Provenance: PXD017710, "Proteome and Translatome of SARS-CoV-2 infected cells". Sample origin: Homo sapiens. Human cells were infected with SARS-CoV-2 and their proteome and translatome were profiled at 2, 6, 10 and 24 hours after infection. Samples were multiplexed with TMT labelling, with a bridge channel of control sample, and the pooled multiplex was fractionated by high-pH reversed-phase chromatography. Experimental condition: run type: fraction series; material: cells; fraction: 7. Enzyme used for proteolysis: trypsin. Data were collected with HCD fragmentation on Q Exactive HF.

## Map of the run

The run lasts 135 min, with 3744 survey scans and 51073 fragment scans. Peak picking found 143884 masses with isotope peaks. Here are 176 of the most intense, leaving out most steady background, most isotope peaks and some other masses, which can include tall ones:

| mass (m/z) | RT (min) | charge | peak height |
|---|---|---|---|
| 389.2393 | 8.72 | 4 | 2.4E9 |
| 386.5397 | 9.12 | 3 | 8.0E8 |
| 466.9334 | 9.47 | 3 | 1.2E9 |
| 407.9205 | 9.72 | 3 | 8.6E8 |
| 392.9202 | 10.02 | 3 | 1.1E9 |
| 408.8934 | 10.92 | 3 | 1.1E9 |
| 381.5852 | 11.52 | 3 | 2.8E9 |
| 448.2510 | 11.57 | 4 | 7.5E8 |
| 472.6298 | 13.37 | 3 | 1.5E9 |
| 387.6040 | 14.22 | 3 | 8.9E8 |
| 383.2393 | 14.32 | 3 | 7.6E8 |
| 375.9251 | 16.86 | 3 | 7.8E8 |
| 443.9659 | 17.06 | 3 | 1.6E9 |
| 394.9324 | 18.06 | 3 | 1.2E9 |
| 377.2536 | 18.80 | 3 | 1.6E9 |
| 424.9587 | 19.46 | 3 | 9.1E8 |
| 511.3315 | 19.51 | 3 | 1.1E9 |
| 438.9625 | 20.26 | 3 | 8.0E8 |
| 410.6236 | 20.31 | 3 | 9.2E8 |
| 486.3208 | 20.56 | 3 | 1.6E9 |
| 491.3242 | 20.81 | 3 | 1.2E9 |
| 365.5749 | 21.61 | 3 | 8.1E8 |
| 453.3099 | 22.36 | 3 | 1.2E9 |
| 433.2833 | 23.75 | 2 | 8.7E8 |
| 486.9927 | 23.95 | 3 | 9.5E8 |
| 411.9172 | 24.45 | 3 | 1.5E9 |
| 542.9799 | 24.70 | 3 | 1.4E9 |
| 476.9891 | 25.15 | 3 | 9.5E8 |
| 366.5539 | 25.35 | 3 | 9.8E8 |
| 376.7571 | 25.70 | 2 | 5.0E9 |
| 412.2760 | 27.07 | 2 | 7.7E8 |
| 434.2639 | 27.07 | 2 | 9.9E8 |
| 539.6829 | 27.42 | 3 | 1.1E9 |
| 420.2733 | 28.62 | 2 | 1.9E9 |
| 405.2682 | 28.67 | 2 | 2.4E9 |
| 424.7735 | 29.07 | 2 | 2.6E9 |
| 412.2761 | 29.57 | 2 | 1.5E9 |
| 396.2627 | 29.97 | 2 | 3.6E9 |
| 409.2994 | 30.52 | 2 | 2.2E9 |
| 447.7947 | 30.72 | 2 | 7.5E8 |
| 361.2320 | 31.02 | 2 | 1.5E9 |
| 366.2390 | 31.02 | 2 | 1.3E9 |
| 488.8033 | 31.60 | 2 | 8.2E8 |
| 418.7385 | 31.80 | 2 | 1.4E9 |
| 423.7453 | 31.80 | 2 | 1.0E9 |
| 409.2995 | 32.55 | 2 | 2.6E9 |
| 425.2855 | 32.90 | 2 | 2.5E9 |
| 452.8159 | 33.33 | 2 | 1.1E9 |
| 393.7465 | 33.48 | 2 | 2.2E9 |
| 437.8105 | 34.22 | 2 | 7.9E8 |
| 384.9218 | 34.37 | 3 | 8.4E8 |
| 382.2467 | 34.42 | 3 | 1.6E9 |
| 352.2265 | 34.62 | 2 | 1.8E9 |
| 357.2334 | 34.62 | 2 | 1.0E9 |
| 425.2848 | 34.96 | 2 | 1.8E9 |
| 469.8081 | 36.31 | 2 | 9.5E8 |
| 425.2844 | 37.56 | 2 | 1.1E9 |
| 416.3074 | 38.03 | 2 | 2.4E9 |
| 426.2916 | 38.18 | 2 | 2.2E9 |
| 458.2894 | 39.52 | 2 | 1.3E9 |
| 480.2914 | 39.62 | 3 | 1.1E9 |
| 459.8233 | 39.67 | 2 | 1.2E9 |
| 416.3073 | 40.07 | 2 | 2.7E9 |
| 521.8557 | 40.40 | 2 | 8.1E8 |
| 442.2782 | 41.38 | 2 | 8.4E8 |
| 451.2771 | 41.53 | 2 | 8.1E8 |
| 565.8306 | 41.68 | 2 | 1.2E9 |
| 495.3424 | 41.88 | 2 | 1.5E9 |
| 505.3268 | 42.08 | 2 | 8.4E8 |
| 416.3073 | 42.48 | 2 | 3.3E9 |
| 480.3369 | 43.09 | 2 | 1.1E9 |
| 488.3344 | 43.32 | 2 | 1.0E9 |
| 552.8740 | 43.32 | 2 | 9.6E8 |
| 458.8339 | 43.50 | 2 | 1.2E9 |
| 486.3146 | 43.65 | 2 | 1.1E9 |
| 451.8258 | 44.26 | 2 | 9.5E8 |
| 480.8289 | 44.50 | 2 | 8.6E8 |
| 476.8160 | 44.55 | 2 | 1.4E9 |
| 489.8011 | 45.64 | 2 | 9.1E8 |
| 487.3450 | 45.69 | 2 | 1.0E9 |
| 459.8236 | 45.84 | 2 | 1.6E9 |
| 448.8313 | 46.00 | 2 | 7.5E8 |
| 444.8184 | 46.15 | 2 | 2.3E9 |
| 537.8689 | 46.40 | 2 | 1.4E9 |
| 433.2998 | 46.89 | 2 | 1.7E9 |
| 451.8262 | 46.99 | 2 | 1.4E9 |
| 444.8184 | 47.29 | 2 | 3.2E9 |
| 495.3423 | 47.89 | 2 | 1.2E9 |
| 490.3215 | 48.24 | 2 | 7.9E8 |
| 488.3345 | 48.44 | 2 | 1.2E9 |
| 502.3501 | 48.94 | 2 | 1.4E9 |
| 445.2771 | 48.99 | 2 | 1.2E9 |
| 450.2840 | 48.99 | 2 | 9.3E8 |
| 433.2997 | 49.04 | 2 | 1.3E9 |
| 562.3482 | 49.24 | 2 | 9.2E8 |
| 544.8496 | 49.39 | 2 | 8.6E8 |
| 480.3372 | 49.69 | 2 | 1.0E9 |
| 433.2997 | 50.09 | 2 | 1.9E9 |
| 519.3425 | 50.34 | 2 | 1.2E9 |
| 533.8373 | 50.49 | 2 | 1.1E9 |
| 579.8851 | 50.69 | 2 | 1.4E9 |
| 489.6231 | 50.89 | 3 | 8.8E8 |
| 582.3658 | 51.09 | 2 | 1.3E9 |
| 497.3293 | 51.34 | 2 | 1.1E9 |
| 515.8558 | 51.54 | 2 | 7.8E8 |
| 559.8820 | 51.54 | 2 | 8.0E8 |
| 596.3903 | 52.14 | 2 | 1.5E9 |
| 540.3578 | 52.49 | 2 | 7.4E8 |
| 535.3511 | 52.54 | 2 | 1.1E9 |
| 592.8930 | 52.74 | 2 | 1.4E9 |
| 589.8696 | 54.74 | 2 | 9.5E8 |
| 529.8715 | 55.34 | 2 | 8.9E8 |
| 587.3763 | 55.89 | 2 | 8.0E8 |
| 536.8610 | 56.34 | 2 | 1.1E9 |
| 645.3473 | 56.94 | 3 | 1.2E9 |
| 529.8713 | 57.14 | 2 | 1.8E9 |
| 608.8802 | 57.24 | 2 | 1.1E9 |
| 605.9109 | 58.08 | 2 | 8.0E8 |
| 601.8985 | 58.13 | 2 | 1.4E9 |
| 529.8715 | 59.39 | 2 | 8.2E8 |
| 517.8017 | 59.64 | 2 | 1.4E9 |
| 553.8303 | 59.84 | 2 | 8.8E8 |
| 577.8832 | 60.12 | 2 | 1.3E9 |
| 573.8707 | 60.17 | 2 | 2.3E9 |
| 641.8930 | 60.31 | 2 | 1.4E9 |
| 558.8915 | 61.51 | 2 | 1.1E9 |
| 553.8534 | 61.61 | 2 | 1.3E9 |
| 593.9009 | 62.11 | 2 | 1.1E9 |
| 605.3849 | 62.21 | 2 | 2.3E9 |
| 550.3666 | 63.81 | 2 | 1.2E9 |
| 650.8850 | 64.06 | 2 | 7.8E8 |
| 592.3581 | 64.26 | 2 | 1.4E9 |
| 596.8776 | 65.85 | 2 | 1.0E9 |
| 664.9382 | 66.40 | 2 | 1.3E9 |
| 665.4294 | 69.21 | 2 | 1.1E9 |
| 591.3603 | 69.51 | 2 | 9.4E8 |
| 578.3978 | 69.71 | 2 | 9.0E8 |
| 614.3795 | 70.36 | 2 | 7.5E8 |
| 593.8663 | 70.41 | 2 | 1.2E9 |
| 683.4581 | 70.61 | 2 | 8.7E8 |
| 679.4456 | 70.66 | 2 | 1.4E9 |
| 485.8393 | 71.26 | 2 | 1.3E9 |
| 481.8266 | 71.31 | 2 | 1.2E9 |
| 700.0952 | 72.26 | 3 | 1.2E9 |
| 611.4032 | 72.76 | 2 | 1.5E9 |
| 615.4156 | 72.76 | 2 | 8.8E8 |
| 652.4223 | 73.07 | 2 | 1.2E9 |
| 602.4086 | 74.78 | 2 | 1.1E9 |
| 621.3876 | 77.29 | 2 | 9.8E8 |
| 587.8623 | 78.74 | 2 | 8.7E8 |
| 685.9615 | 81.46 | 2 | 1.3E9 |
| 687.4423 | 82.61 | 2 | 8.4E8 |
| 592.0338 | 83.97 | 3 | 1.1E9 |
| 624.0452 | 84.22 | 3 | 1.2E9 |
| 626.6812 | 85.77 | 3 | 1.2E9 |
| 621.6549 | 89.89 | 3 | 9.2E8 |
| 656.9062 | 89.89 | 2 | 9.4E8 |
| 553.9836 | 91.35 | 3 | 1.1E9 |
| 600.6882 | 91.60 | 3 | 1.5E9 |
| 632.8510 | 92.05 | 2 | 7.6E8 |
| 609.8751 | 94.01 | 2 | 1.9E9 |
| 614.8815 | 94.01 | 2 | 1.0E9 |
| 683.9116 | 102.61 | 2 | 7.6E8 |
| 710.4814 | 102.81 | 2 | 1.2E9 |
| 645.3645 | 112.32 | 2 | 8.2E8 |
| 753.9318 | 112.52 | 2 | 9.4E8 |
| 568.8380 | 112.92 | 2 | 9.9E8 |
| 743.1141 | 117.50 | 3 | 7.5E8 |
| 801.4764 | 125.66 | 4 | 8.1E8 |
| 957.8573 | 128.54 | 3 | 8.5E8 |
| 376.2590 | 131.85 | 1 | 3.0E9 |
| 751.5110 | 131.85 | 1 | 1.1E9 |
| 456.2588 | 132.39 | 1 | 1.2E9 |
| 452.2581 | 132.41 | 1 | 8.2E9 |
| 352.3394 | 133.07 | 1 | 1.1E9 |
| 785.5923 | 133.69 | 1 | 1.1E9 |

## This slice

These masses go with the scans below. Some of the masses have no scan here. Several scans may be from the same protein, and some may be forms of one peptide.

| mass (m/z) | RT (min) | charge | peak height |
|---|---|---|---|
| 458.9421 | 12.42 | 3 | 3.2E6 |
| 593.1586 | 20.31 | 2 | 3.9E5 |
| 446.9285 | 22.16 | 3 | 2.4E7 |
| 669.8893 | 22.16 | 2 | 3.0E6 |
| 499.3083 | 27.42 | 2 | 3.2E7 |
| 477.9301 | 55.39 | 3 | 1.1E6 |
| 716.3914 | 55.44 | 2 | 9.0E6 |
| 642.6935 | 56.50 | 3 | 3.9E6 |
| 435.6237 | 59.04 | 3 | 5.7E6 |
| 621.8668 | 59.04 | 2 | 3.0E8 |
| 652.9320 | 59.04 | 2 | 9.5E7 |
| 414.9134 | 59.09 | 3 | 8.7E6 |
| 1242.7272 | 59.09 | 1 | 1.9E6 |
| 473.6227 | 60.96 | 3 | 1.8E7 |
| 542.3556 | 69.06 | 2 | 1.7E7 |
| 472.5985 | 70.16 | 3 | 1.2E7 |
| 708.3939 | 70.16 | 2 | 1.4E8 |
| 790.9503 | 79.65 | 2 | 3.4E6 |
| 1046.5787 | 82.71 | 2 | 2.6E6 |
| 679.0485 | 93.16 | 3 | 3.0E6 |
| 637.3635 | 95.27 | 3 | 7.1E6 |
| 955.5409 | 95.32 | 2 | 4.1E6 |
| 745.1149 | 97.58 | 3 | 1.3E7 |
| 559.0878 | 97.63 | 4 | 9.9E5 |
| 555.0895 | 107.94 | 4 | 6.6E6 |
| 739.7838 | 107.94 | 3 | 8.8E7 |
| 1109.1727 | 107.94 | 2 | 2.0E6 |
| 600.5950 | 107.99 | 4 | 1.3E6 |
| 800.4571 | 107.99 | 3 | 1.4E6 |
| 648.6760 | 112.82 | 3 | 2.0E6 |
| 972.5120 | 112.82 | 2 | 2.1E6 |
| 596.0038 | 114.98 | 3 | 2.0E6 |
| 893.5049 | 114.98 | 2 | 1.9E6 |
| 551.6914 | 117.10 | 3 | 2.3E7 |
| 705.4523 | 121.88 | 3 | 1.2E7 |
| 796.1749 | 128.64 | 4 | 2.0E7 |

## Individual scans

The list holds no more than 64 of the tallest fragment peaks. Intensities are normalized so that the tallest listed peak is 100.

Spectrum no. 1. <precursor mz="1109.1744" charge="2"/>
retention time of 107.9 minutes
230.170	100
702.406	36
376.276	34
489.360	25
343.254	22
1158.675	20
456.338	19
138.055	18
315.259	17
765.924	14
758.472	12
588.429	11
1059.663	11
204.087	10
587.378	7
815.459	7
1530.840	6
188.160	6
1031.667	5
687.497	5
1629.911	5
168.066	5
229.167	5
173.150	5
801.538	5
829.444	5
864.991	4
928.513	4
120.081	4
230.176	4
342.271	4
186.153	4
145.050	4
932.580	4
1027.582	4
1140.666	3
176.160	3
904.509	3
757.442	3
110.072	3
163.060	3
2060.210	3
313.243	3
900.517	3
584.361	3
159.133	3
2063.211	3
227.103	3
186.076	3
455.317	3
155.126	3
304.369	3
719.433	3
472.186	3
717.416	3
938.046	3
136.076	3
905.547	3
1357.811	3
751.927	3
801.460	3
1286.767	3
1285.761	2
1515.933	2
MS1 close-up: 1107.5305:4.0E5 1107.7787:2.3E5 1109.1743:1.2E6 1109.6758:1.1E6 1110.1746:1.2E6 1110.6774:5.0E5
Marked peaks:
376.276 → y1 +K[TMT6plex]
489.360 → y2 +L
588.429 → y3 +V
687.497 → y4 +V
801.538 → y5 +N
932.580 → y6 +M
1158.675 → y8 +PE
1515.933 → y9 +K[TMT6plex]
758.472 → y9 2+
938.046 → y12 2+ +LMD
343.254 → b1 +[TMT6plex]-I
456.338 → b2 +L
587.378 → b3 +M
702.406 → b4 +D
1059.663 → b5 +K[TMT6plex]
1285.761 → b7 +PE
1530.840 → b9 +MN
765.924 → b9 2+
1629.911 → b10 +V
815.459 → b10 2+
864.991 → b11 2+ +V
1140.666 → y8-H2O
315.259 → a1
1031.667 → a5
227.103 → internal-PE
455.317 → internal-K[TMT6plex]P
472.186 → internal-PEMN
584.361 → internal-K[TMT6plex]PE
717.416 → internal-LMDK[TMT6plex]
230.170 → whole tag
1286.767 → b7 13C
Possible sequences:
- [TMT6plex]-ILMDK[TMT6plex]PEMNVVLK[TMT6plex] [confident, 99%]
From: Puromycin-sensitive aminopeptidase (NPEPPS, P55786)

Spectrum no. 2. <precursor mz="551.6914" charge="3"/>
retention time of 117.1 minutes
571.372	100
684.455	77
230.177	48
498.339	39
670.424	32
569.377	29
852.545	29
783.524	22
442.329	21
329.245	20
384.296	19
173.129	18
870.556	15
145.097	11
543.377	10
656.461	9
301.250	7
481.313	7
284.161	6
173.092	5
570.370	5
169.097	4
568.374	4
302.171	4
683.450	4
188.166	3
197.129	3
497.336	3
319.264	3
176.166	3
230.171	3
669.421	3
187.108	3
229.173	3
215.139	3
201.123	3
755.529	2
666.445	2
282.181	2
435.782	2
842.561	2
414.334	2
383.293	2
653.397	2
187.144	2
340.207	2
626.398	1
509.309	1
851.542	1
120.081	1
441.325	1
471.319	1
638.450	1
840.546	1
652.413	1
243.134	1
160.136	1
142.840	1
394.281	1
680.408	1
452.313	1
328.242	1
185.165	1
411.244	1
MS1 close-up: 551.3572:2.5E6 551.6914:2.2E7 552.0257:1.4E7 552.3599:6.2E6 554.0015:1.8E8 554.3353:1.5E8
Marked peaks: nothing assigned
Possible sequences: unidentified

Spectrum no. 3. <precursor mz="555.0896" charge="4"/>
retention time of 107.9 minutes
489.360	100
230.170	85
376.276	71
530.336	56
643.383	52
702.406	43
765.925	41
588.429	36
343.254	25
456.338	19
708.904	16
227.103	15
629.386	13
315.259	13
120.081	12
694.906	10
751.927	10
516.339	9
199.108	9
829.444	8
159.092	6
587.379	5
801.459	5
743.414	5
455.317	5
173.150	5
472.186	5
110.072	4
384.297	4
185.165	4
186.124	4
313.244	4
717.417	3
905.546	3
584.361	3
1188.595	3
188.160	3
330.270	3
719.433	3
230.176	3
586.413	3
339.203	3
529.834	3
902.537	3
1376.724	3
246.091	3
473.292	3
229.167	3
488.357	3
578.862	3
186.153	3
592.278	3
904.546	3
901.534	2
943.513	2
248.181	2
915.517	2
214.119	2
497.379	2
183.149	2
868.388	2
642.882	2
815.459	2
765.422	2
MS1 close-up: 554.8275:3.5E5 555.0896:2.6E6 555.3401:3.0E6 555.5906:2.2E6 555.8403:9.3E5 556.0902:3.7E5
The same neutral mass as scan 1, at another charge and at about the same time. The peaks in common include that scan's b2, b3, b4, b9 2+, b10 2+, y1, y2 and y3.
Marked peaks:
376.276 → y1 +K[TMT6plex]
489.360 → y2 +L
588.429 → y3 +V
343.254 → b1 +[TMT6plex]-I
456.338 → b2 +L
587.379 → b3 +M
702.406 → b4 +D
530.336 → b5 2+ +K[TMT6plex]
578.862 → b6 2+ +P
643.383 → b7 2+ +E
708.904 → b8 2+ +M
765.925 → b9 2+ +N
815.459 → b10 2+ +V
315.259 → a1
186.124 → internal-NV-CO
199.108 → internal-PE-CO
214.119 → internal-NV
227.103 → internal-PE
246.091 → internal-MN
455.317 → internal-K[TMT6plex]P
472.186 → internal-PEMN
473.292 → internal-DK[TMT6plex]
584.361 → internal-K[TMT6plex]PE
717.417 → internal-LMDK[TMT6plex]
230.170 → whole tag
Possible sequences:
- [TMT6plex]-ILMDK[TMT6plex]PEMNVVLK[TMT6plex] [confident, 99%]
From: Puromycin-sensitive aminopeptidase (NPEPPS, P55786)

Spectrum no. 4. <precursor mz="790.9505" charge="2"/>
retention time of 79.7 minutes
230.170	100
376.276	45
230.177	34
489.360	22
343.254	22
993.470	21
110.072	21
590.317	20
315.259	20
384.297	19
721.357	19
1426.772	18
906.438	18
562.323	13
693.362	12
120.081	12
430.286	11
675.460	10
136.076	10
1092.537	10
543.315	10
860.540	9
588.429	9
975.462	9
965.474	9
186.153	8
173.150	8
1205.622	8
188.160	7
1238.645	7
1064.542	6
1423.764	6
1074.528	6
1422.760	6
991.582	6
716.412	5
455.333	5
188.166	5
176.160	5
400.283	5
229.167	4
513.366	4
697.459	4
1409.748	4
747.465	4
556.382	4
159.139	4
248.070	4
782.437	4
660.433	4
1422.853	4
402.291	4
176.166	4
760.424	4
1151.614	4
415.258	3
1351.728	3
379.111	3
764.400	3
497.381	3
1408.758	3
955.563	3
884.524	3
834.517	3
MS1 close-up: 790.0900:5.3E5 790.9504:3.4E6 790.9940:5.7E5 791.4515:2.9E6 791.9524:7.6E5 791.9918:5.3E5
Marked peaks:
376.276 → y1 +K[TMT6plex]
489.360 → y2 +I
588.429 → y3 +V
675.460 → y4 +S
860.540 → y6 +AN
991.582 → y7 +M
1151.614 → y8 +C[Carbamidomethyl]
1238.645 → y9 +S
343.254 → b1 +[TMT6plex]-L
430.286 → b2 +S
590.317 → b3 +C[Carbamidomethyl]
721.357 → b4 +M
906.438 → b6 +AN
993.470 → b7 +S
1092.537 → b8 +V
1205.622 → b9 +I
975.462 → b7-H2O
1074.528 → b8-H2O
315.259 → a1
402.291 → a2
562.323 → a3
693.362 → a4
965.474 → a7
1064.542 → a8
782.437 → parent-NH3 2+
248.070 → internal-SC[Carbamidomethyl]
379.111 → internal-SC[Carbamidomethyl]M
230.170 → whole tag
Possible sequences:
- [TMT6plex]-LSC[Carbamidomethyl]MANSVIK[TMT6plex] [confident, 99%]
From: Telomere-associated protein RIF1 (RIF1, Q5UIP0)

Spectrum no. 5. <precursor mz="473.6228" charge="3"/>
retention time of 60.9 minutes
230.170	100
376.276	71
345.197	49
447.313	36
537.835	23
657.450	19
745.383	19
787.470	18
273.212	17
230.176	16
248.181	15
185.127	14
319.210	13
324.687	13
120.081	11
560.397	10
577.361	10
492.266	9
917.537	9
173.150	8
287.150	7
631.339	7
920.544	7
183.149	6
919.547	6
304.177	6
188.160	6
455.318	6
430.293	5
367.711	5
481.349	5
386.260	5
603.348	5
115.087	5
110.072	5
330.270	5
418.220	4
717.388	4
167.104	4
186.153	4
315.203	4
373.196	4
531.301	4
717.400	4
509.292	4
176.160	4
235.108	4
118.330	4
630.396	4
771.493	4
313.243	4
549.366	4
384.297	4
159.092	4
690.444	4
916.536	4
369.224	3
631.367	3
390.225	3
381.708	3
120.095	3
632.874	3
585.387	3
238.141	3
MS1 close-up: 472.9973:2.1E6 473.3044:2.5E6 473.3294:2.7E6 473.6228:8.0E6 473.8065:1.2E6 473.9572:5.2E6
Marked peaks:
376.276 → y1 +K[TMT6plex]
447.313 → y2 +A
560.397 → y3 +L
657.450 → y4 +P
771.493 → y5 +N
537.835 → y7 2+ +FR
345.197 → b1 +[TMT6plex]-N[Deamidated]
492.266 → b2 +F
324.687 → b3 2+ +R
381.708 → b4 2+ +N
631.339 → b3-NH3
745.383 → b4-NH3
373.196 → b4-NH3 2+
185.127 → internal-LA
304.177 → internal-FR
418.220 → internal-FRN
120.081 → Imm-F
230.170 → whole tag
Possible sequences:
- [TMT6plex]-N[Deamidated]FRNPLAK[TMT6plex] [confident, 99%]
From: Alpha-enolase (ENO1, P06733)

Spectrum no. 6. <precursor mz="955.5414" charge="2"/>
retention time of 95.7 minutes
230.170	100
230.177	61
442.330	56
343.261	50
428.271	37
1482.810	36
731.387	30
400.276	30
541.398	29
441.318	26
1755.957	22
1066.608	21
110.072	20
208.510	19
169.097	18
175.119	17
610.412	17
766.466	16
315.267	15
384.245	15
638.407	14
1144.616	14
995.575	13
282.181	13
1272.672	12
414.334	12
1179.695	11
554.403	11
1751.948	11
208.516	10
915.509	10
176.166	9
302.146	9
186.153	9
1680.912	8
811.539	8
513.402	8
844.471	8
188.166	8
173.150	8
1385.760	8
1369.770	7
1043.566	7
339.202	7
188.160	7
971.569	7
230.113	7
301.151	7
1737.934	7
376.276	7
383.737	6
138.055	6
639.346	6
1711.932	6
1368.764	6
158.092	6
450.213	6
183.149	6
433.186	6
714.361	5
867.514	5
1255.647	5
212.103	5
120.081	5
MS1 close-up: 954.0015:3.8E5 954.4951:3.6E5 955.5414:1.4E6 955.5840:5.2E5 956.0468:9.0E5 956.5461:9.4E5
Marked peaks:
175.119 → y1 +R
450.213 → y4 +MSG
731.387 → y7 +PAI
844.471 → y8 +I
915.509 → y9 +A
1043.566 → y10 +Q
1144.616 → y11 +T
1272.672 → y12 +Q
1385.760 → y13 +I
1482.810 → y14 +P
428.271 → b2 +[TMT6plex]-PT
638.407 → b4 +PI
766.466 → b5 +Q
867.514 → b6 +T
995.575 → b7 +Q
1066.608 → b8 +A
1179.695 → b9 +I
158.092 → y1-NH3
302.146 → y3-NH3
433.186 → y4-NH3
714.361 → y7-NH3
1255.647 → y12-NH3
400.276 → a2
610.412 → a4
282.181 → internal-AIP
301.151 → internal-TQA
339.202 → internal-PIQ
639.346 → internal-PIQTQA
230.170 → whole tag
Possible sequences:
- [TMT6plex]-PTPIQTQAIPAIMSGR [confident, 99%]
From: Probable ATP-dependent RNA helicase DDX46 (DDX46, Q7L014)

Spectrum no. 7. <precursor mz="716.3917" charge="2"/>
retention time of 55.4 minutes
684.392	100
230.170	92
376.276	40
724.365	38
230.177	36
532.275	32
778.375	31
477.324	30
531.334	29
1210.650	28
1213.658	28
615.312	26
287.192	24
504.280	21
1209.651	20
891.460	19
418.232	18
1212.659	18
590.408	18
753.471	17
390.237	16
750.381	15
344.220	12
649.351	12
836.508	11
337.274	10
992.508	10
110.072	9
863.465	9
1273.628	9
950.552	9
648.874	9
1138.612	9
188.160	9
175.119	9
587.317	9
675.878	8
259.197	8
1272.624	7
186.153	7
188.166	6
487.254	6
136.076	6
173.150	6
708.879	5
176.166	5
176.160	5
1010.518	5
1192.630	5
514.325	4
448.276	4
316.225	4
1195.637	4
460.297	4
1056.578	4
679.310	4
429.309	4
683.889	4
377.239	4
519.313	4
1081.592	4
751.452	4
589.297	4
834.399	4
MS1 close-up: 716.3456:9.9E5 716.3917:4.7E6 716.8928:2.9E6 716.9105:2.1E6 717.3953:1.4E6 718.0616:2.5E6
Marked peaks:
376.276 → y1 +K[TMT6plex]
477.324 → y2 +T
590.408 → y3 +L
753.471 → y4 +Y
377.239 → y4 2+
287.192 → b1 +[TMT6plex]-G
418.232 → b2 +M
532.275 → b3 +N
679.310 → b4 +M[Oxidation]
460.297 → y2-NH3
836.508 → y5-CH4SO
950.552 → y6-CH4SO
1081.592 → y7-CH4SO
615.312 → b4-CH4SO
778.375 → b5-CH4SO
891.460 → b6-CH4SO
992.508 → b7-CH4SO
259.197 → a1
390.237 → a2
504.280 → a3
684.392 → parent-CH4SO 2+
136.076 → Imm-Y
230.170 → whole tag
Possible sequences:
- [TMT6plex]-GMNM[Oxidation]YLTK[TMT6plex] [confident, 99%]
From: Puromycin-sensitive aminopeptidase (NPEPPS, P55786) (or a close relative)

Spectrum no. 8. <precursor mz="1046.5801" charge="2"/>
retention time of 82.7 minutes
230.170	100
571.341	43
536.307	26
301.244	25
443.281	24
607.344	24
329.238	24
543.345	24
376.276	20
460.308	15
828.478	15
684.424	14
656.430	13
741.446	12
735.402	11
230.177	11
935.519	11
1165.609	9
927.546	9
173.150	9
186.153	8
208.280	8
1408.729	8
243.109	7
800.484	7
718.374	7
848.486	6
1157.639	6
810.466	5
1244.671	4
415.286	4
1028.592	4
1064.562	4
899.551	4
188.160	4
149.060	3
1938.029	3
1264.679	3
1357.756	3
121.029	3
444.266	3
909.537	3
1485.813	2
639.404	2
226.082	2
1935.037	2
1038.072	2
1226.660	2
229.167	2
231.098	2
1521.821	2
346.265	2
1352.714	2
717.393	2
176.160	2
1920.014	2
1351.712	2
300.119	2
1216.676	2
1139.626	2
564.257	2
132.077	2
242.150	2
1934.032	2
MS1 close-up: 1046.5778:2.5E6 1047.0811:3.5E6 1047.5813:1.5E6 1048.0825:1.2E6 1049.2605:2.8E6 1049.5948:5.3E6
Marked peaks:
376.276 → y1 +K[TMT6plex]
536.307 → y2 +C[Carbamidomethyl]
607.344 → y3 +A
735.402 → y4 +Q
848.486 → y5 +L
935.519 → y6 +S
1064.562 → y7 +E
1165.609 → y8 +T
1264.679 → y9 +V
1351.712 → y10 +S
1408.729 → y11 +G
1521.821 → y12 +I
329.238 → b1 +[TMT6plex]-V
443.281 → b2 +N
571.341 → b3 +Q
684.424 → b4 +I
741.446 → b5 +G
828.478 → b6 +S
927.546 → b7 +V
1028.592 → b8 +T
1157.639 → b9 +E
1244.671 → b10 +S
1357.756 → b11 +L
1485.813 → b12 +Q
717.393 → y4-H2O
718.374 → y4-NH3
810.466 → b6-H2O
909.537 → b7-H2O
1139.626 → b9-H2O
1226.660 → b10-H2O
301.244 → a1
415.286 → a2
543.345 → a3
656.430 → a4
800.484 → a6
899.551 → a7
1216.676 → a10
1038.072 → parent-NH3 2+
231.098 → internal-TE
242.150 → internal-QI
243.109 → internal-NQ
230.170 → whole tag
1352.714 → y10 13C
Possible sequences:
- [TMT6plex]-VNQIGSVTESLQAC[Carbamidomethyl]K[TMT6plex] [possible, 60%]
- [TMT6plex]-VNQIGSVTESIQAC[Carbamidomethyl]K[TMT6plex] [unlikely, 35%]
The sequence fits with Ile and with Leu.
From: Alpha-enolase (ENO1, P06733) (or a close relative)

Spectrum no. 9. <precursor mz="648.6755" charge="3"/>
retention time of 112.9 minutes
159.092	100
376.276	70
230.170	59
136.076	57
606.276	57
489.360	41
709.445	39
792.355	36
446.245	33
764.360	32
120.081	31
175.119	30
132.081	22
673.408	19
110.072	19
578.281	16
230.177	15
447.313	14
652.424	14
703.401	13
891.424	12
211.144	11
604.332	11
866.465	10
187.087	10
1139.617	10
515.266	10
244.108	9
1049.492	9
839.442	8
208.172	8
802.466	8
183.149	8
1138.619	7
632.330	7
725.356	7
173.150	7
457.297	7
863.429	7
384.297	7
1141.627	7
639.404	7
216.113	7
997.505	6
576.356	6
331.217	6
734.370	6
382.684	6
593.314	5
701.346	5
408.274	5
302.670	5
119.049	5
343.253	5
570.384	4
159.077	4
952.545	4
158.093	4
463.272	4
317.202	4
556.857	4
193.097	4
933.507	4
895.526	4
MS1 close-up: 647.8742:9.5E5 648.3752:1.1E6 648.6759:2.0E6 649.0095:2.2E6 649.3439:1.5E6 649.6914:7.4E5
Marked peaks:
376.276 → y1 +K[TMT6plex]
489.360 → y2 +I
652.424 → y3 +Y
709.445 → y4 +G
895.526 → y5 +W
952.545 → y6 +G
331.217 → b1 +[TMT6plex]-T
446.245 → b2 +D
606.276 → b3 +C[Carbamidomethyl]
792.355 → b4 +W
891.424 → b5 +V
1049.492 → b7 +TG
578.281 → a3
764.360 → a4
863.429 → a5
159.077 → internal-TG
216.113 → internal-GW-CO
244.108 → internal-GW
136.076 → Imm-Y
159.092 → Imm-W
230.170 → whole tag
Possible sequences:
- [TMT6plex]-TDC[Carbamidomethyl]WVTGWGYIK[TMT6plex] [confident, 99%]
From: Testisin (PRSS21, Q9Y6M0)

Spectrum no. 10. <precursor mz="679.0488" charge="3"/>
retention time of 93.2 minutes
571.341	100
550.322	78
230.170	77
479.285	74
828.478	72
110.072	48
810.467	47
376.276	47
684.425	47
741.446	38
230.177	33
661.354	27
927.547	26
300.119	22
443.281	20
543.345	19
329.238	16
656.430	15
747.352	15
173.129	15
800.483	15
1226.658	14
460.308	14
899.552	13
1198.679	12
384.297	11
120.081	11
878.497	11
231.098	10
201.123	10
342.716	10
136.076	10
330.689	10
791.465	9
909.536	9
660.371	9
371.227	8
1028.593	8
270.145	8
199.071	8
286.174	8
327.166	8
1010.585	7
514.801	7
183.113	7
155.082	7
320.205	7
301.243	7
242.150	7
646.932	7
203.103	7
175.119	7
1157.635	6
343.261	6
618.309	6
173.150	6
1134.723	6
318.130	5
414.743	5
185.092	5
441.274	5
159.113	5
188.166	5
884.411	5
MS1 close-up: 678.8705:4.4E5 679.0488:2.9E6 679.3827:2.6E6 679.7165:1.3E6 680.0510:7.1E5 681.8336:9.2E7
Marked peaks:
376.276 → y1 +K[TMT6plex]
479.285 → y2 +C
550.322 → y3 +A
791.465 → y5 +LQ
878.497 → y6 +S
329.238 → b1 +[TMT6plex]-V
443.281 → b2 +N
571.341 → b3 +Q
684.425 → b4 +I
741.446 → b5 +G
828.478 → b6 +S
927.547 → b7 +V
1028.593 → b8 +T
1157.635 → b9 +E
660.371 → y4-H2O
661.354 → y4-NH3
810.467 → b6-H2O
909.536 → b7-H2O
1010.585 → b8-H2O
1226.658 → b10-H2O
301.243 → a1
543.345 → a3
656.430 → a4
800.483 → a6
899.552 → a7
173.129 → internal-VT-CO
183.113 → internal-VT-H2O
201.123 → internal-VT
203.103 → internal-TE-CO
231.098 → internal-TE
242.150 → internal-QI
300.119 → internal-TES-H2O
318.130 → internal-TES
230.170 → whole tag
Possible sequences:
- [TMT6plex]-VNQIGSVTESLQACK[TMT6plex] [likely, 65%]
- [TMT6plex]-VNQIGSVTESIQACK[TMT6plex] [unlikely, 35%]
The sequence fits with Ile and with Leu.
From: Alpha-enolase (ENO1, P06733) (or a close relative)

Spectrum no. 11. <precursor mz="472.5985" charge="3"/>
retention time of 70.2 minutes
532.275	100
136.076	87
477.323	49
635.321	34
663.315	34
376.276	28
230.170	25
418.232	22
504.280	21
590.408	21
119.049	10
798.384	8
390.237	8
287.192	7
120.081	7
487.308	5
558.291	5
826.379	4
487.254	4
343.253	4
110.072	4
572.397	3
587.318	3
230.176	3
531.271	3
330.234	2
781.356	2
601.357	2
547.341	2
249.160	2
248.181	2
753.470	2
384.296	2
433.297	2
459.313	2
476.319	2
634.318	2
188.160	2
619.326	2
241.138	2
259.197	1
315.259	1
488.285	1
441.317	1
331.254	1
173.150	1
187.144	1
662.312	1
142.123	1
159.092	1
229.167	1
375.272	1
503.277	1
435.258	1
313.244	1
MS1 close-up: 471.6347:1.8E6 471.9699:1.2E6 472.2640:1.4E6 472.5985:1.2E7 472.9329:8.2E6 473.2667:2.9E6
Against scan 7, the neutral mass is about 16.00 Da lighter. The peaks in common include that scan's b1, b2, b3, y1, y2, y3 and y4. Shifted by that mass: scan 7's b4 to 663.315.
Marked peaks:
376.276 → y1 +K[TMT6plex]
477.323 → y2 +T
590.408 → y3 +L
753.470 → y4 +Y
287.192 → b1 +[TMT6plex]-G
418.232 → b2 +M
532.275 → b3 +N
663.315 → b4 +M
826.379 → b5 +Y
459.313 → y2-H2O
572.397 → y3-H2O
259.197 → a1
390.237 → a2
504.280 → a3
635.321 → a4
798.384 → a5
136.076 → Imm-Y
230.170 → whole tag
Possible sequences:
- [TMT6plex]-GMNMYLTK[TMT6plex] [confident, 99%]
From: Puromycin-sensitive aminopeptidase (NPEPPS, P55786) (or a close relative)

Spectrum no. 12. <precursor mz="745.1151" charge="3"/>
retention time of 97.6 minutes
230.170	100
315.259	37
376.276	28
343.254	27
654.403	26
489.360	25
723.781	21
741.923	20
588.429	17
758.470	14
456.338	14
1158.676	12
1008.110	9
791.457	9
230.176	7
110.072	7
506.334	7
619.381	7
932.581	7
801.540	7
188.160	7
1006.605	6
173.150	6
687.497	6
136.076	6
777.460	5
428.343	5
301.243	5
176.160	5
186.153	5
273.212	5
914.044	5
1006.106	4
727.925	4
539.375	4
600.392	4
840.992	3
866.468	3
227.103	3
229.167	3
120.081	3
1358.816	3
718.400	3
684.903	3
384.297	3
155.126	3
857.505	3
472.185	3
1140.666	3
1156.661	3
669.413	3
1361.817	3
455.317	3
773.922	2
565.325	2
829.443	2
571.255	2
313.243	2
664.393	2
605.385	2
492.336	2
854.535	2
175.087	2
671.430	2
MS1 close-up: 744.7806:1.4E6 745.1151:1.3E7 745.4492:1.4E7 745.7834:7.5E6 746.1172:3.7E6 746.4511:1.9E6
Relative to scan 1, this peptide measures about 15.99 Da heavier. Shared peaks include that scan's y1, y2, y3, y4, y5, y6, y8 and y9 2+. Moved by the same mass, divided by the ion's charge: scan 1's b4 to 718.400, b9 2+ to 773.922.
Marked peaks:
376.276 → y1 +K[TMT6plex]
489.360 → y2 +L
588.429 → y3 +V
687.497 → y4 +V
801.540 → y5 +N
932.581 → y6 +M
1158.676 → y8 +PE
758.470 → y9 2+ +K[TMT6plex]
343.254 → b1 +[TMT6plex]-I
456.338 → b2 +L
718.400 → b4 +M[Oxidation]D
773.922 → b9 2+
1140.666 → y8-H2O
539.375 → b3-CH4SO
654.403 → b4-CH4SO
315.259 → a1
428.343 → a2
723.781 → parent-CH4SO 3+
472.185 → internal-PEMN
571.255 → internal-PEMNV
230.170 → whole tag
Possible sequences:
- [TMT6plex]-ILM[Oxidation]DK[TMT6plex]PEMNVVLK[TMT6plex] [confident, 99%]
From: Puromycin-sensitive aminopeptidase (NPEPPS, P55786)

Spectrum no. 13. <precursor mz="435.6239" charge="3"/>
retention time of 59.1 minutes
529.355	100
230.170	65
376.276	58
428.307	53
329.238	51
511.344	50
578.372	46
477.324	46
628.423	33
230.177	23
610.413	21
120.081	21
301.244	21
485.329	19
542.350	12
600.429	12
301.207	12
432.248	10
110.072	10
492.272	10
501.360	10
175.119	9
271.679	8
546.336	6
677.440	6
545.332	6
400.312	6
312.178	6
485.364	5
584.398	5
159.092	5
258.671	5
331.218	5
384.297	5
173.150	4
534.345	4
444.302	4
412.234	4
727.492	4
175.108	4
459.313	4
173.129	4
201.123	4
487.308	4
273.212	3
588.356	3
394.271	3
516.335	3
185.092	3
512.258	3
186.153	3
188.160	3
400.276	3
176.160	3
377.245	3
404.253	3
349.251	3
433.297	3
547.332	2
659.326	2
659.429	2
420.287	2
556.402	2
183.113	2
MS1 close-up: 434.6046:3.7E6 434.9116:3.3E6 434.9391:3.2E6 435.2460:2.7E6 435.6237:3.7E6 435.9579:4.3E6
Marked peaks:
376.276 → y1 +K[TMT6plex]
477.324 → y2 +T
578.372 → y3 +T
677.440 → y4 +V
329.238 → b1 +[TMT6plex]-V
428.307 → b2 +V
529.355 → b3 +T
628.423 → b4 +V
727.492 → b5 +V
459.313 → y2-H2O
659.429 → y4-H2O
511.344 → b3-H2O
610.413 → b4-H2O
301.244 → a1
400.312 → a2
501.360 → a3
600.429 → a4
173.129 → internal-VT-CO
183.113 → internal-VT-H2O
201.123 → internal-VT
230.170 → whole tag
Possible sequences:
- [TMT6plex]-VVTVVTTK[TMT6plex] [confident, 99%]
From: Probable ATP-dependent RNA helicase DDX46 (DDX46, Q7L014)

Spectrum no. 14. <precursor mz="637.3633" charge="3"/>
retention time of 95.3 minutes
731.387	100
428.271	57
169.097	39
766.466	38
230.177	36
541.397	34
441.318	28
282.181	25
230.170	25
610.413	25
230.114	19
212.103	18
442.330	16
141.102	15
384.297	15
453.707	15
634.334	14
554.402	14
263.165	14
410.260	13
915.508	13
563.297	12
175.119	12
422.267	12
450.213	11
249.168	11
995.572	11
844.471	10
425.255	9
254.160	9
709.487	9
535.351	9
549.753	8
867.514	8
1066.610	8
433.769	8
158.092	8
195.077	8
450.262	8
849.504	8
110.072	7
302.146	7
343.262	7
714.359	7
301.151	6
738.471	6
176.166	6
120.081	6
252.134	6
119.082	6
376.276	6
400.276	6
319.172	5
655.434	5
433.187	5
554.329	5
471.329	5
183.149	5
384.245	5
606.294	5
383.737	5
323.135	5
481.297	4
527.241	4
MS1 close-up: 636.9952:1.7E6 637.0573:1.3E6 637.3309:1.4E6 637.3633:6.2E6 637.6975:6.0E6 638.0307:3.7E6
The same neutral mass as scan 6, in a different charge state and at about the same time. Shared peaks include that scan's b6, b7, b8, y1, y4, y7, y8 and y9.
Marked peaks:
175.119 → y1 +R
319.172 → y3 +SG
450.213 → y4 +M
563.297 → y5 +I
634.334 → y6 +A
731.387 → y7 +P
844.471 → y8 +I
915.508 → y9 +A
428.271 → b2 +[TMT6plex]-PT
766.466 → b5 +PIQ
867.514 → b6 +T
995.572 → b7 +Q
1066.610 → b8 +A
158.092 → y1-NH3
302.146 → y3-NH3
433.187 → y4-NH3
714.359 → y7-NH3
410.260 → b2-H2O
849.504 → b6-H2O
400.276 → a2
738.471 → a5
282.181 → internal-AIP
301.151 → internal-TQA
230.170 → whole tag
Possible sequences:
- [TMT6plex]-PTPIQTQAIPAIMSGR [confident, 99%]
From: Probable ATP-dependent RNA helicase DDX46 (DDX46, Q7L014)

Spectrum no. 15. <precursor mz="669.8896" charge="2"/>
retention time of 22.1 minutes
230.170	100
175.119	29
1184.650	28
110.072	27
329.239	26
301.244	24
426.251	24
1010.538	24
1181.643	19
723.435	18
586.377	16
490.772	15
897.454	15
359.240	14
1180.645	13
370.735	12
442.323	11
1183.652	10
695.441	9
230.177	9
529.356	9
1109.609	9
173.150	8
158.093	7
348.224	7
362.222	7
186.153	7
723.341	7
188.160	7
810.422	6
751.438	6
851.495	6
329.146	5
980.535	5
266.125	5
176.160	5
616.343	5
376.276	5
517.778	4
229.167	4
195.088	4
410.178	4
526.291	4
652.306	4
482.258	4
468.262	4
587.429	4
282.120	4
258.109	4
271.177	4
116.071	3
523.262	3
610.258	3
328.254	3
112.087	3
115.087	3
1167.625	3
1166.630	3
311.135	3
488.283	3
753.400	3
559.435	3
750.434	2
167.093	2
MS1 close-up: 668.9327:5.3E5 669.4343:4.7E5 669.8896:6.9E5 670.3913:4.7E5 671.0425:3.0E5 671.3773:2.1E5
Marked peaks:
175.119 → y1 +R
359.240 → y3 +AL
488.283 → y4 +E
616.343 → y5 +Q
753.400 → y6 +H
810.422 → y7 +G
897.454 → y8 +S
1010.538 → y9 +I
329.239 → b1 +[TMT6plex]-V
442.323 → b2 +I
529.356 → b3 +S
586.377 → b4 +G
723.435 → b5 +H
362.222 → b5 2+
851.495 → b6 +Q
426.251 → b6 2+
980.535 → b7 +E
490.772 → b7 2+
526.291 → b8 2+ +A
158.093 → y1-NH3
271.177 → y2-NH3
482.258 → b7-NH3 2+
517.778 → b8-NH3 2+
301.244 → a1
695.441 → a5
167.093 → internal-GH-CO
195.088 → internal-GH
258.109 → internal-QE
266.125 → internal-HQ
282.120 → internal-SGH
311.135 → internal-QEA-H2O
329.146 → internal-QEA
410.178 → internal-SGHQ
110.072 → Imm-H
112.087 → Imm-R-NH3
230.170 → whole tag
Possible sequences:
- [TMT6plex]-VISGHQEALR [confident, 99%]
From: Malonyl-CoA-acyl carrier protein transacylase, mitochondrial (MCAT, Q8IVS2)

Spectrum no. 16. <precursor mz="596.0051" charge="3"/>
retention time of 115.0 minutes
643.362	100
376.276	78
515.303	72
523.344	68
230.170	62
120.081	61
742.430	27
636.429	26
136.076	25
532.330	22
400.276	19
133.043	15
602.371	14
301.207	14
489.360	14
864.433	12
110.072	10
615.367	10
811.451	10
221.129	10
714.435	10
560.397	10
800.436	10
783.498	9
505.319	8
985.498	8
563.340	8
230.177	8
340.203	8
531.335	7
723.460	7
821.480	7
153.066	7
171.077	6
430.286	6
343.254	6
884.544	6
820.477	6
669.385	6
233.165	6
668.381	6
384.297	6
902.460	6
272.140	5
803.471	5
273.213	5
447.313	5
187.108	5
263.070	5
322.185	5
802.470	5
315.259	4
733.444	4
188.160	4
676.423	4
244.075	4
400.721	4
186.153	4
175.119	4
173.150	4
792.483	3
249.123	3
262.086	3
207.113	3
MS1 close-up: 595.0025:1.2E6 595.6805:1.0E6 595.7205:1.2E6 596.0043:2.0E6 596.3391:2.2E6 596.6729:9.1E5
Marked peaks:
376.276 → y1 +K[TMT6plex]
523.344 → y2 +F
636.429 → y3 +L
783.498 → y4 +F
884.544 → y5 +T
301.207 → b1 +[TMT6plex]-A
400.276 → b2 +V
515.303 → b3 +D
643.362 → b4 +Q
742.430 → b5 +V
902.460 → b6 +C[Carbamidomethyl]
985.498 → b7-H2O
273.213 → a1
615.367 → a4
714.435 → a5
221.129 → internal-TF-CO
244.075 → internal-C[Carbamidomethyl]T-H2O
249.123 → internal-TF
262.086 → internal-C[Carbamidomethyl]T
120.081 → Imm-F
133.043 → Imm-C(cam)
230.170 → whole tag
Possible sequences:
- [TMT6plex]-AVDQVC[Carbamidomethyl]TFLFK[TMT6plex] [confident, 99%]
From: E3 ubiquitin-protein ligase RNF113A (RNF113A, O15541)

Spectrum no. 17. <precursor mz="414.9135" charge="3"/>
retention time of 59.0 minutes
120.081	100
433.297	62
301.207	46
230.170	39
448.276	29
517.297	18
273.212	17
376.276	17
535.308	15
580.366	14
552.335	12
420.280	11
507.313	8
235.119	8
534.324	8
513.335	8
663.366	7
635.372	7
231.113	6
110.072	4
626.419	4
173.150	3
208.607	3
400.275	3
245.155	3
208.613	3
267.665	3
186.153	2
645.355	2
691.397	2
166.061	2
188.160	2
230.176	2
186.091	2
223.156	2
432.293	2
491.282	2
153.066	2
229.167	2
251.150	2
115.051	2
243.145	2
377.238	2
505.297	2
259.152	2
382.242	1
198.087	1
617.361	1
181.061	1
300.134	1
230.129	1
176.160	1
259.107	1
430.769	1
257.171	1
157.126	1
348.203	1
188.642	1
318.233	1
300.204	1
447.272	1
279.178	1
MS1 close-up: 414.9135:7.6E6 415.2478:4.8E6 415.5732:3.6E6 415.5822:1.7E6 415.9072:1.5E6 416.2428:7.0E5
Marked peaks:
376.276 → y1 +K[TMT6plex]
188.642 → y1 2+
433.297 → y2 +G
580.366 → y3 +F
301.207 → b1 +[TMT6plex]-A
448.276 → b2 +F
535.308 → b3 +S
663.366 → b4 +Q
691.397 → y4-NH3
517.297 → b3-H2O
645.355 → b4-H2O
273.212 → a1
420.280 → a2
507.313 → a3
635.372 → a4
120.081 → Imm-F
230.170 → whole tag
Possible sequences:
- [TMT6plex]-AFSQFGK[TMT6plex] [probable, 95%]
From: Heterogeneous nuclear ribonucleoprotein Q (SYNCRIP, O60506)

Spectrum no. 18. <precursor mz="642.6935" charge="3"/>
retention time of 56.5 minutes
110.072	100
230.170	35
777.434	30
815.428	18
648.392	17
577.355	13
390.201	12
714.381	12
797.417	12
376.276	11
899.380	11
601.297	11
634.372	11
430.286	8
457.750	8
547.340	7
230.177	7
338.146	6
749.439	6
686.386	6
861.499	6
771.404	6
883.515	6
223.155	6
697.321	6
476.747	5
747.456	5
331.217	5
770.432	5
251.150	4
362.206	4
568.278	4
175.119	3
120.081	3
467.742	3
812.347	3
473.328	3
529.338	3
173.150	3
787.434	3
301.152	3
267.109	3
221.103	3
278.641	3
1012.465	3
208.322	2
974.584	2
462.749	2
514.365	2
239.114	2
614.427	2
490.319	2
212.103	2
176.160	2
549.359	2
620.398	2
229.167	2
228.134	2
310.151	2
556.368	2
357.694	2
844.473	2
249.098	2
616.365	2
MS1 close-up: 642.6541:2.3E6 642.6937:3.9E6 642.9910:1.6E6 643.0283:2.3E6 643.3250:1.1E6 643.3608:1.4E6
Marked peaks:
376.276 → y1 +K[TMT6plex]
490.319 → y2 +N
547.340 → y3 +G
634.372 → y4 +S
747.456 → y5 +L
861.499 → y6 +N
974.584 → y7 +L
390.201 → b1 +[TMT6plex]-C[Carbamidomethyl]
601.297 → b3 +PN
714.381 → b4 +L
815.428 → b5 +T
476.747 → b6 2+ +H
616.365 → y4-H2O
844.473 → y6-NH3
797.417 → b5-H2O
467.742 → b6-H2O 2+
362.206 → a1
686.386 → a4
787.434 → a5
212.103 → internal-PN
221.103 → internal-TH-H2O
223.155 → internal-HL-CO
228.134 → internal-NL
239.114 → internal-TH
251.150 → internal-HL
110.072 → Imm-H
230.170 → whole tag
Possible sequences:
- [TMT6plex]-C[Carbamidomethyl]PNLTHLNLSGNK[TMT6plex] [confident, 99%]
From: Acidic leucine-rich nuclear phosphoprotein 32 family member A (ANP32A, P39687)

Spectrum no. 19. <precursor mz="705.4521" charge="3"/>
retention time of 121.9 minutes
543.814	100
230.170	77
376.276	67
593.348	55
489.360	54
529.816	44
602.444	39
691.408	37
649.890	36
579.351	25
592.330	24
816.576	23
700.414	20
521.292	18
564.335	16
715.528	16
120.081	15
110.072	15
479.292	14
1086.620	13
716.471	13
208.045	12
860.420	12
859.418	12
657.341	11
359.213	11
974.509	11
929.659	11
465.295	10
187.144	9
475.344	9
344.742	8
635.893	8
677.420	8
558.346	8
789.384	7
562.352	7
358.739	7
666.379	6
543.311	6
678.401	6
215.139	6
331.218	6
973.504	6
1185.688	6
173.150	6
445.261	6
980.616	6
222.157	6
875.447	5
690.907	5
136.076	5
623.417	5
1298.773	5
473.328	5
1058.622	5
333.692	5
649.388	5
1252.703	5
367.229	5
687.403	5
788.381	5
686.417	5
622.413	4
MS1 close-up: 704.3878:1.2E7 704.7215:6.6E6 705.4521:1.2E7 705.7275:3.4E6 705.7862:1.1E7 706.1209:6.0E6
Marked peaks:
376.276 → y1 +K[TMT6plex]
489.360 → y2 +L
602.444 → y3 +L
715.528 → y4 +L
816.576 → y5 +T
929.659 → y6 +L
359.213 → b1 +[TMT6plex]-E
716.471 → b2 +K[TMT6plex]
358.739 → b2 2+
479.292 → b5 2+ +PGS
1086.620 → b6 +E
543.814 → b6 2+
1185.688 → b7 +V
593.348 → b7 2+
1298.773 → b8 +L
649.890 → b8 2+
700.414 → b9 2+ +T
691.408 → b9-H2O 2+
331.218 → a1
1058.622 → a6
187.144 → internal-LT-CO
215.139 → internal-LT
230.170 → whole tag
Possible sequences:
- [TMT6plex]-EK[TMT6plex]PGSEVLTLLLK[TMT6plex] [confident, 99%]
From: Telomere-associated protein RIF1 (RIF1, Q5UIP0)
Likely also present: [TMT6plex]-SQPDMAIMAVNTFVK[TMT6plex], charge 3, m/z 704.05; its peaks: b2 445.261, y2 475.344, y3 622.413, b4 657.341, b5 788.381, b6 859.418

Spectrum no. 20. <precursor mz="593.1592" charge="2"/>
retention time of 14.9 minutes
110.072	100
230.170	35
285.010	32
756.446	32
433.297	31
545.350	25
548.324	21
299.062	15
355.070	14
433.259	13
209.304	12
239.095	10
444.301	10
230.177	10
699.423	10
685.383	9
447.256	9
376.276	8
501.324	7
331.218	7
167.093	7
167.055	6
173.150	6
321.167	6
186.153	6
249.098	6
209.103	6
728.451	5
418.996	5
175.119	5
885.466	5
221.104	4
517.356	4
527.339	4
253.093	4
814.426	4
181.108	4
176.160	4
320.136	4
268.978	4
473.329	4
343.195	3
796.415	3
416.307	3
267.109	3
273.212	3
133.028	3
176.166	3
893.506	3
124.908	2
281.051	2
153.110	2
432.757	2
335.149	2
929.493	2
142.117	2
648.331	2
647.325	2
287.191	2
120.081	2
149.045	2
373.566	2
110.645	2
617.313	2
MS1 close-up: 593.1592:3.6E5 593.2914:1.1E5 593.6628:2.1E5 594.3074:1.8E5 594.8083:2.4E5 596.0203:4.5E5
Marked peaks: nothing assigned
Possible sequences: no reliable match

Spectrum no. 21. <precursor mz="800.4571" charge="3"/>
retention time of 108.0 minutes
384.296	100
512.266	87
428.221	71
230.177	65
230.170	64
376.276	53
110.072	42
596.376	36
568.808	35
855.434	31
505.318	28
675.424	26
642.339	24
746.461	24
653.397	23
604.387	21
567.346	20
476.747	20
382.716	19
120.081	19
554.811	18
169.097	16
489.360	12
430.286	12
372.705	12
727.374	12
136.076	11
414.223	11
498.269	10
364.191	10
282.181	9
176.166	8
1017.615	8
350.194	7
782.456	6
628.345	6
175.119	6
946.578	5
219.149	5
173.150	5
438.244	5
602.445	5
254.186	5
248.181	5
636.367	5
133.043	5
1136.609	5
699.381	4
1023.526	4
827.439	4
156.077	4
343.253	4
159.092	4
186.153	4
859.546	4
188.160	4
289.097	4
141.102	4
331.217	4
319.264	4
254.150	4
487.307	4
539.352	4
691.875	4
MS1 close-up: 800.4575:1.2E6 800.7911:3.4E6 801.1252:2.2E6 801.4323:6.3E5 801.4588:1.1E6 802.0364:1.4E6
Marked peaks:
376.276 → y1 +K[TMT6plex]
505.318 → y2 +E
604.387 → y3 +V
675.424 → y4 +A
746.461 → y5 +A
859.546 → y6 +L
946.578 → y7 +S
1017.615 → y8 +A
331.217 → b1 +[TMT6plex]-T
430.286 → b2 +V
567.346 → b3 +H
727.374 → b4 +C[Carbamidomethyl]
364.191 → b4 2+
855.434 → b5 +Q
428.221 → b5 2+
476.747 → b6 2+ +P
1023.526 → b7 +A
512.266 → b7 2+
1136.609 → b8 +I
568.808 → b8 2+
642.339 → b9 2+ +F
691.875 → b10 2+ +V
487.307 → y2-H2O
539.352 → a3
699.381 → a4
827.439 → a5
141.102 → internal-PA-CO
169.097 → internal-PA
282.181 → internal-PAI
289.097 → internal-C[Carbamidomethyl]Q
110.072 → Imm-H
120.081 → Imm-F
133.043 → Imm-C(cam)
230.170 → whole tag
Possible sequences:
- [TMT6plex]-TVHC[Carbamidomethyl]QPAIFVASLAAVEK[TMT6plex] [confident, 99%]
From: Malonyl-CoA-acyl carrier protein transacylase, mitochondrial (MCAT, Q8IVS2)

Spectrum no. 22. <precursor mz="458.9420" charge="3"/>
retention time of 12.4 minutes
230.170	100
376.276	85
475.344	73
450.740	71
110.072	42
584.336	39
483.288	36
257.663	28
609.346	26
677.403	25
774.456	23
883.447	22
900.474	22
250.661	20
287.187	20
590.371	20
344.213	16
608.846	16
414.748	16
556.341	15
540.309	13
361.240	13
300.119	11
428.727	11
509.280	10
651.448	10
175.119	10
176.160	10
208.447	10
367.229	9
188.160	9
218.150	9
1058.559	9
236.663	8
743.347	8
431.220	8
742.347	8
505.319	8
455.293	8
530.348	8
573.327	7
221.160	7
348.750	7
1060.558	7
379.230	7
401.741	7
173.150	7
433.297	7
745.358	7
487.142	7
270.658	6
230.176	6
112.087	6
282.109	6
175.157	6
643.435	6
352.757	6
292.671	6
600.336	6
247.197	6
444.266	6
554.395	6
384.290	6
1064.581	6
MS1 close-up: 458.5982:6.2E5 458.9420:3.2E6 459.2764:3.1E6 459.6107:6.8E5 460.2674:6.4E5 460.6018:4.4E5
Marked peaks:
376.276 → y1 +K[TMT6plex]
475.344 → y2 +V
590.371 → y3 +D
677.403 → y4 +S
774.456 → y5 +P
344.213 → b1 +[TMT6plex]-N
250.661 → b2 2+ +R
900.474 → b6
450.740 → b6 2+
483.288 → b2-NH3
584.336 → b3-NH3
292.671 → b3-NH3 2+
883.447 → b6-NH3
282.109 → internal-PSD-H2O
300.119 → internal-PSD
112.087 → Imm-R-NH3
230.170 → whole tag
Possible sequences:
- [TMT6plex]-NRTPSDVK[TMT6plex] [confident, 99%]
From: Acidic leucine-rich nuclear phosphoprotein 32 family member A (ANP32A, P39687) (or a close relative)

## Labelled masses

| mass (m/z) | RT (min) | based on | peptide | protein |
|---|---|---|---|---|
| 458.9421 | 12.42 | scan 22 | [TMT6plex]-NRTPSDVK[TMT6plex] | ANP32A (or a close relative) |
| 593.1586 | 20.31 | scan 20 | not assigned | - |
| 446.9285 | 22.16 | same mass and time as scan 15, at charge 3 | [TMT6plex]-VISGHQEALR | MCAT |
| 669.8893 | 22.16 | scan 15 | [TMT6plex]-VISGHQEALR | MCAT |
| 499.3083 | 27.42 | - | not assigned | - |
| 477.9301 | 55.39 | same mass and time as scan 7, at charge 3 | [TMT6plex]-GMNM[Oxidation]YLTK[TMT6plex] | NPEPPS (or a close relative) |
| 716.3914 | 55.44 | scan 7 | [TMT6plex]-GMNM[Oxidation]YLTK[TMT6plex] | NPEPPS (or a close relative) |
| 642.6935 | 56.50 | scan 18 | [TMT6plex]-C[Carbamidomethyl]PNLTHLNLSGNK[TMT6plex] | ANP32A |
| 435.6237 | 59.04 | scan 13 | [TMT6plex]-VVTVVTTK[TMT6plex] | DDX46 |
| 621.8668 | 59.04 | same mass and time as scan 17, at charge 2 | [TMT6plex]-AFSQFGK[TMT6plex] | SYNCRIP |
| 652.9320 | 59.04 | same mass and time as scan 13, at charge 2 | [TMT6plex]-VVTVVTTK[TMT6plex] | DDX46 |
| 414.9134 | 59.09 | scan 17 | [TMT6plex]-AFSQFGK[TMT6plex] | SYNCRIP |
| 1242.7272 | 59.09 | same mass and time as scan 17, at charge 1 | [TMT6plex]-AFSQFGK[TMT6plex] | SYNCRIP |
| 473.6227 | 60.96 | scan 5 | [TMT6plex]-N[Deamidated]FRNPLAK[TMT6plex] | ENO1 |
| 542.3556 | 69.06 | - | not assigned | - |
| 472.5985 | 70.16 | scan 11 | [TMT6plex]-GMNMYLTK[TMT6plex] | NPEPPS (or a close relative) |
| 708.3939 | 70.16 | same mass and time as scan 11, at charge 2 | [TMT6plex]-GMNMYLTK[TMT6plex] | NPEPPS (or a close relative) |
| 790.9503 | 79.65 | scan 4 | [TMT6plex]-LSC[Carbamidomethyl]MANSVIK[TMT6plex] | RIF1 |
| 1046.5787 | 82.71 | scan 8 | [TMT6plex]-VNQIGSVTESLQAC[Carbamidomethyl]K[TMT6plex] (I or L uncertain) | ENO1 (or a close relative) |
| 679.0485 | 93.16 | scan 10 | [TMT6plex]-VNQIGSVTESLQACK[TMT6plex] (I or L uncertain) | ENO1 (or a close relative) |
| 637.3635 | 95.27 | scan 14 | [TMT6plex]-PTPIQTQAIPAIMSGR | DDX46 |
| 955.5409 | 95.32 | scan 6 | [TMT6plex]-PTPIQTQAIPAIMSGR | DDX46 |
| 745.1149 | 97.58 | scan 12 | [TMT6plex]-ILM[Oxidation]DK[TMT6plex]PEMNVVLK[TMT6plex] | NPEPPS |
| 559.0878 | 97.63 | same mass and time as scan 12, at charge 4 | [TMT6plex]-ILM[Oxidation]DK[TMT6plex]PEMNVVLK[TMT6plex] | NPEPPS |
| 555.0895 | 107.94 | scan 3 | [TMT6plex]-ILMDK[TMT6plex]PEMNVVLK[TMT6plex] | NPEPPS |
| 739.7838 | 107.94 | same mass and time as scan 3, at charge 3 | [TMT6plex]-ILMDK[TMT6plex]PEMNVVLK[TMT6plex] | NPEPPS |
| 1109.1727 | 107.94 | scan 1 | [TMT6plex]-ILMDK[TMT6plex]PEMNVVLK[TMT6plex] | NPEPPS |
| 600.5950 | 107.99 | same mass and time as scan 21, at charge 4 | [TMT6plex]-TVHC[Carbamidomethyl]QPAIFVASLAAVEK[TMT6plex] | MCAT |
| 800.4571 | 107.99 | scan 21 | [TMT6plex]-TVHC[Carbamidomethyl]QPAIFVASLAAVEK[TMT6plex] | MCAT |
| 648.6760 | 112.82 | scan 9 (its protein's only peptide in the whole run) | [TMT6plex]-TDC[Carbamidomethyl]WVTGWGYIK[TMT6plex] | PRSS21 (rests on one peptide) |
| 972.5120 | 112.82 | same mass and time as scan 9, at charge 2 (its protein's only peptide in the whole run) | [TMT6plex]-TDC[Carbamidomethyl]WVTGWGYIK[TMT6plex] | PRSS21 (rests on one peptide) |
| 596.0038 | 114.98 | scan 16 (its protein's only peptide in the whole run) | [TMT6plex]-AVDQVC[Carbamidomethyl]TFLFK[TMT6plex] | RNF113A (rests on one peptide) |
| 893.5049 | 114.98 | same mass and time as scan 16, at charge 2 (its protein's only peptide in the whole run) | [TMT6plex]-AVDQVC[Carbamidomethyl]TFLFK[TMT6plex] | RNF113A (rests on one peptide) |
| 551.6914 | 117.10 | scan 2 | not assigned | - |
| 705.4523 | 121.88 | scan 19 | [TMT6plex]-EK[TMT6plex]PGSEVLTLLLK[TMT6plex] | RIF1 |
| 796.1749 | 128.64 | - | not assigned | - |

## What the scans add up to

- Scans 1, 3, 7, 11 and 12: 2 peptides of Puromycin-sensitive aminopeptidase (NPEPPS, P55786). These scans cover residues 460-467 and 559-571 of its 919 residues. 1 of the peptides could also come from a close relative.
- Scans 4 and 19: 2 peptides of Telomere-associated protein RIF1 (RIF1, Q5UIP0). These scans cover residues 520-532 and 2448-2457 of its 2472 residues.
- Scans 5, 8 and 10: 2 peptides of Alpha-enolase (ENO1, P06733). These scans cover residues 344-358 and 427-434 of its 434 residues. 1 of the peptides could also come from a close relative.
- Scans 6, 13 and 14: 2 peptides of Probable ATP-dependent RNA helicase DDX46 (DDX46, Q7L014). These scans cover residues 264-271 and 395-410 of its 1031 residues.
- Scans 15 and 21: 2 peptides of Malonyl-CoA-acyl carrier protein transacylase, mitochondrial (MCAT, Q8IVS2). These scans cover residues 117-134 and 237-246 of its 390 residues.
- Scans 18 and 22: 2 peptides of Acidic leucine-rich nuclear phosphoprotein 32 family member A (ANP32A, P39687). These scans cover residues 13-20 and 87-99 of its 249 residues. 1 of the peptides could also come from a close relative.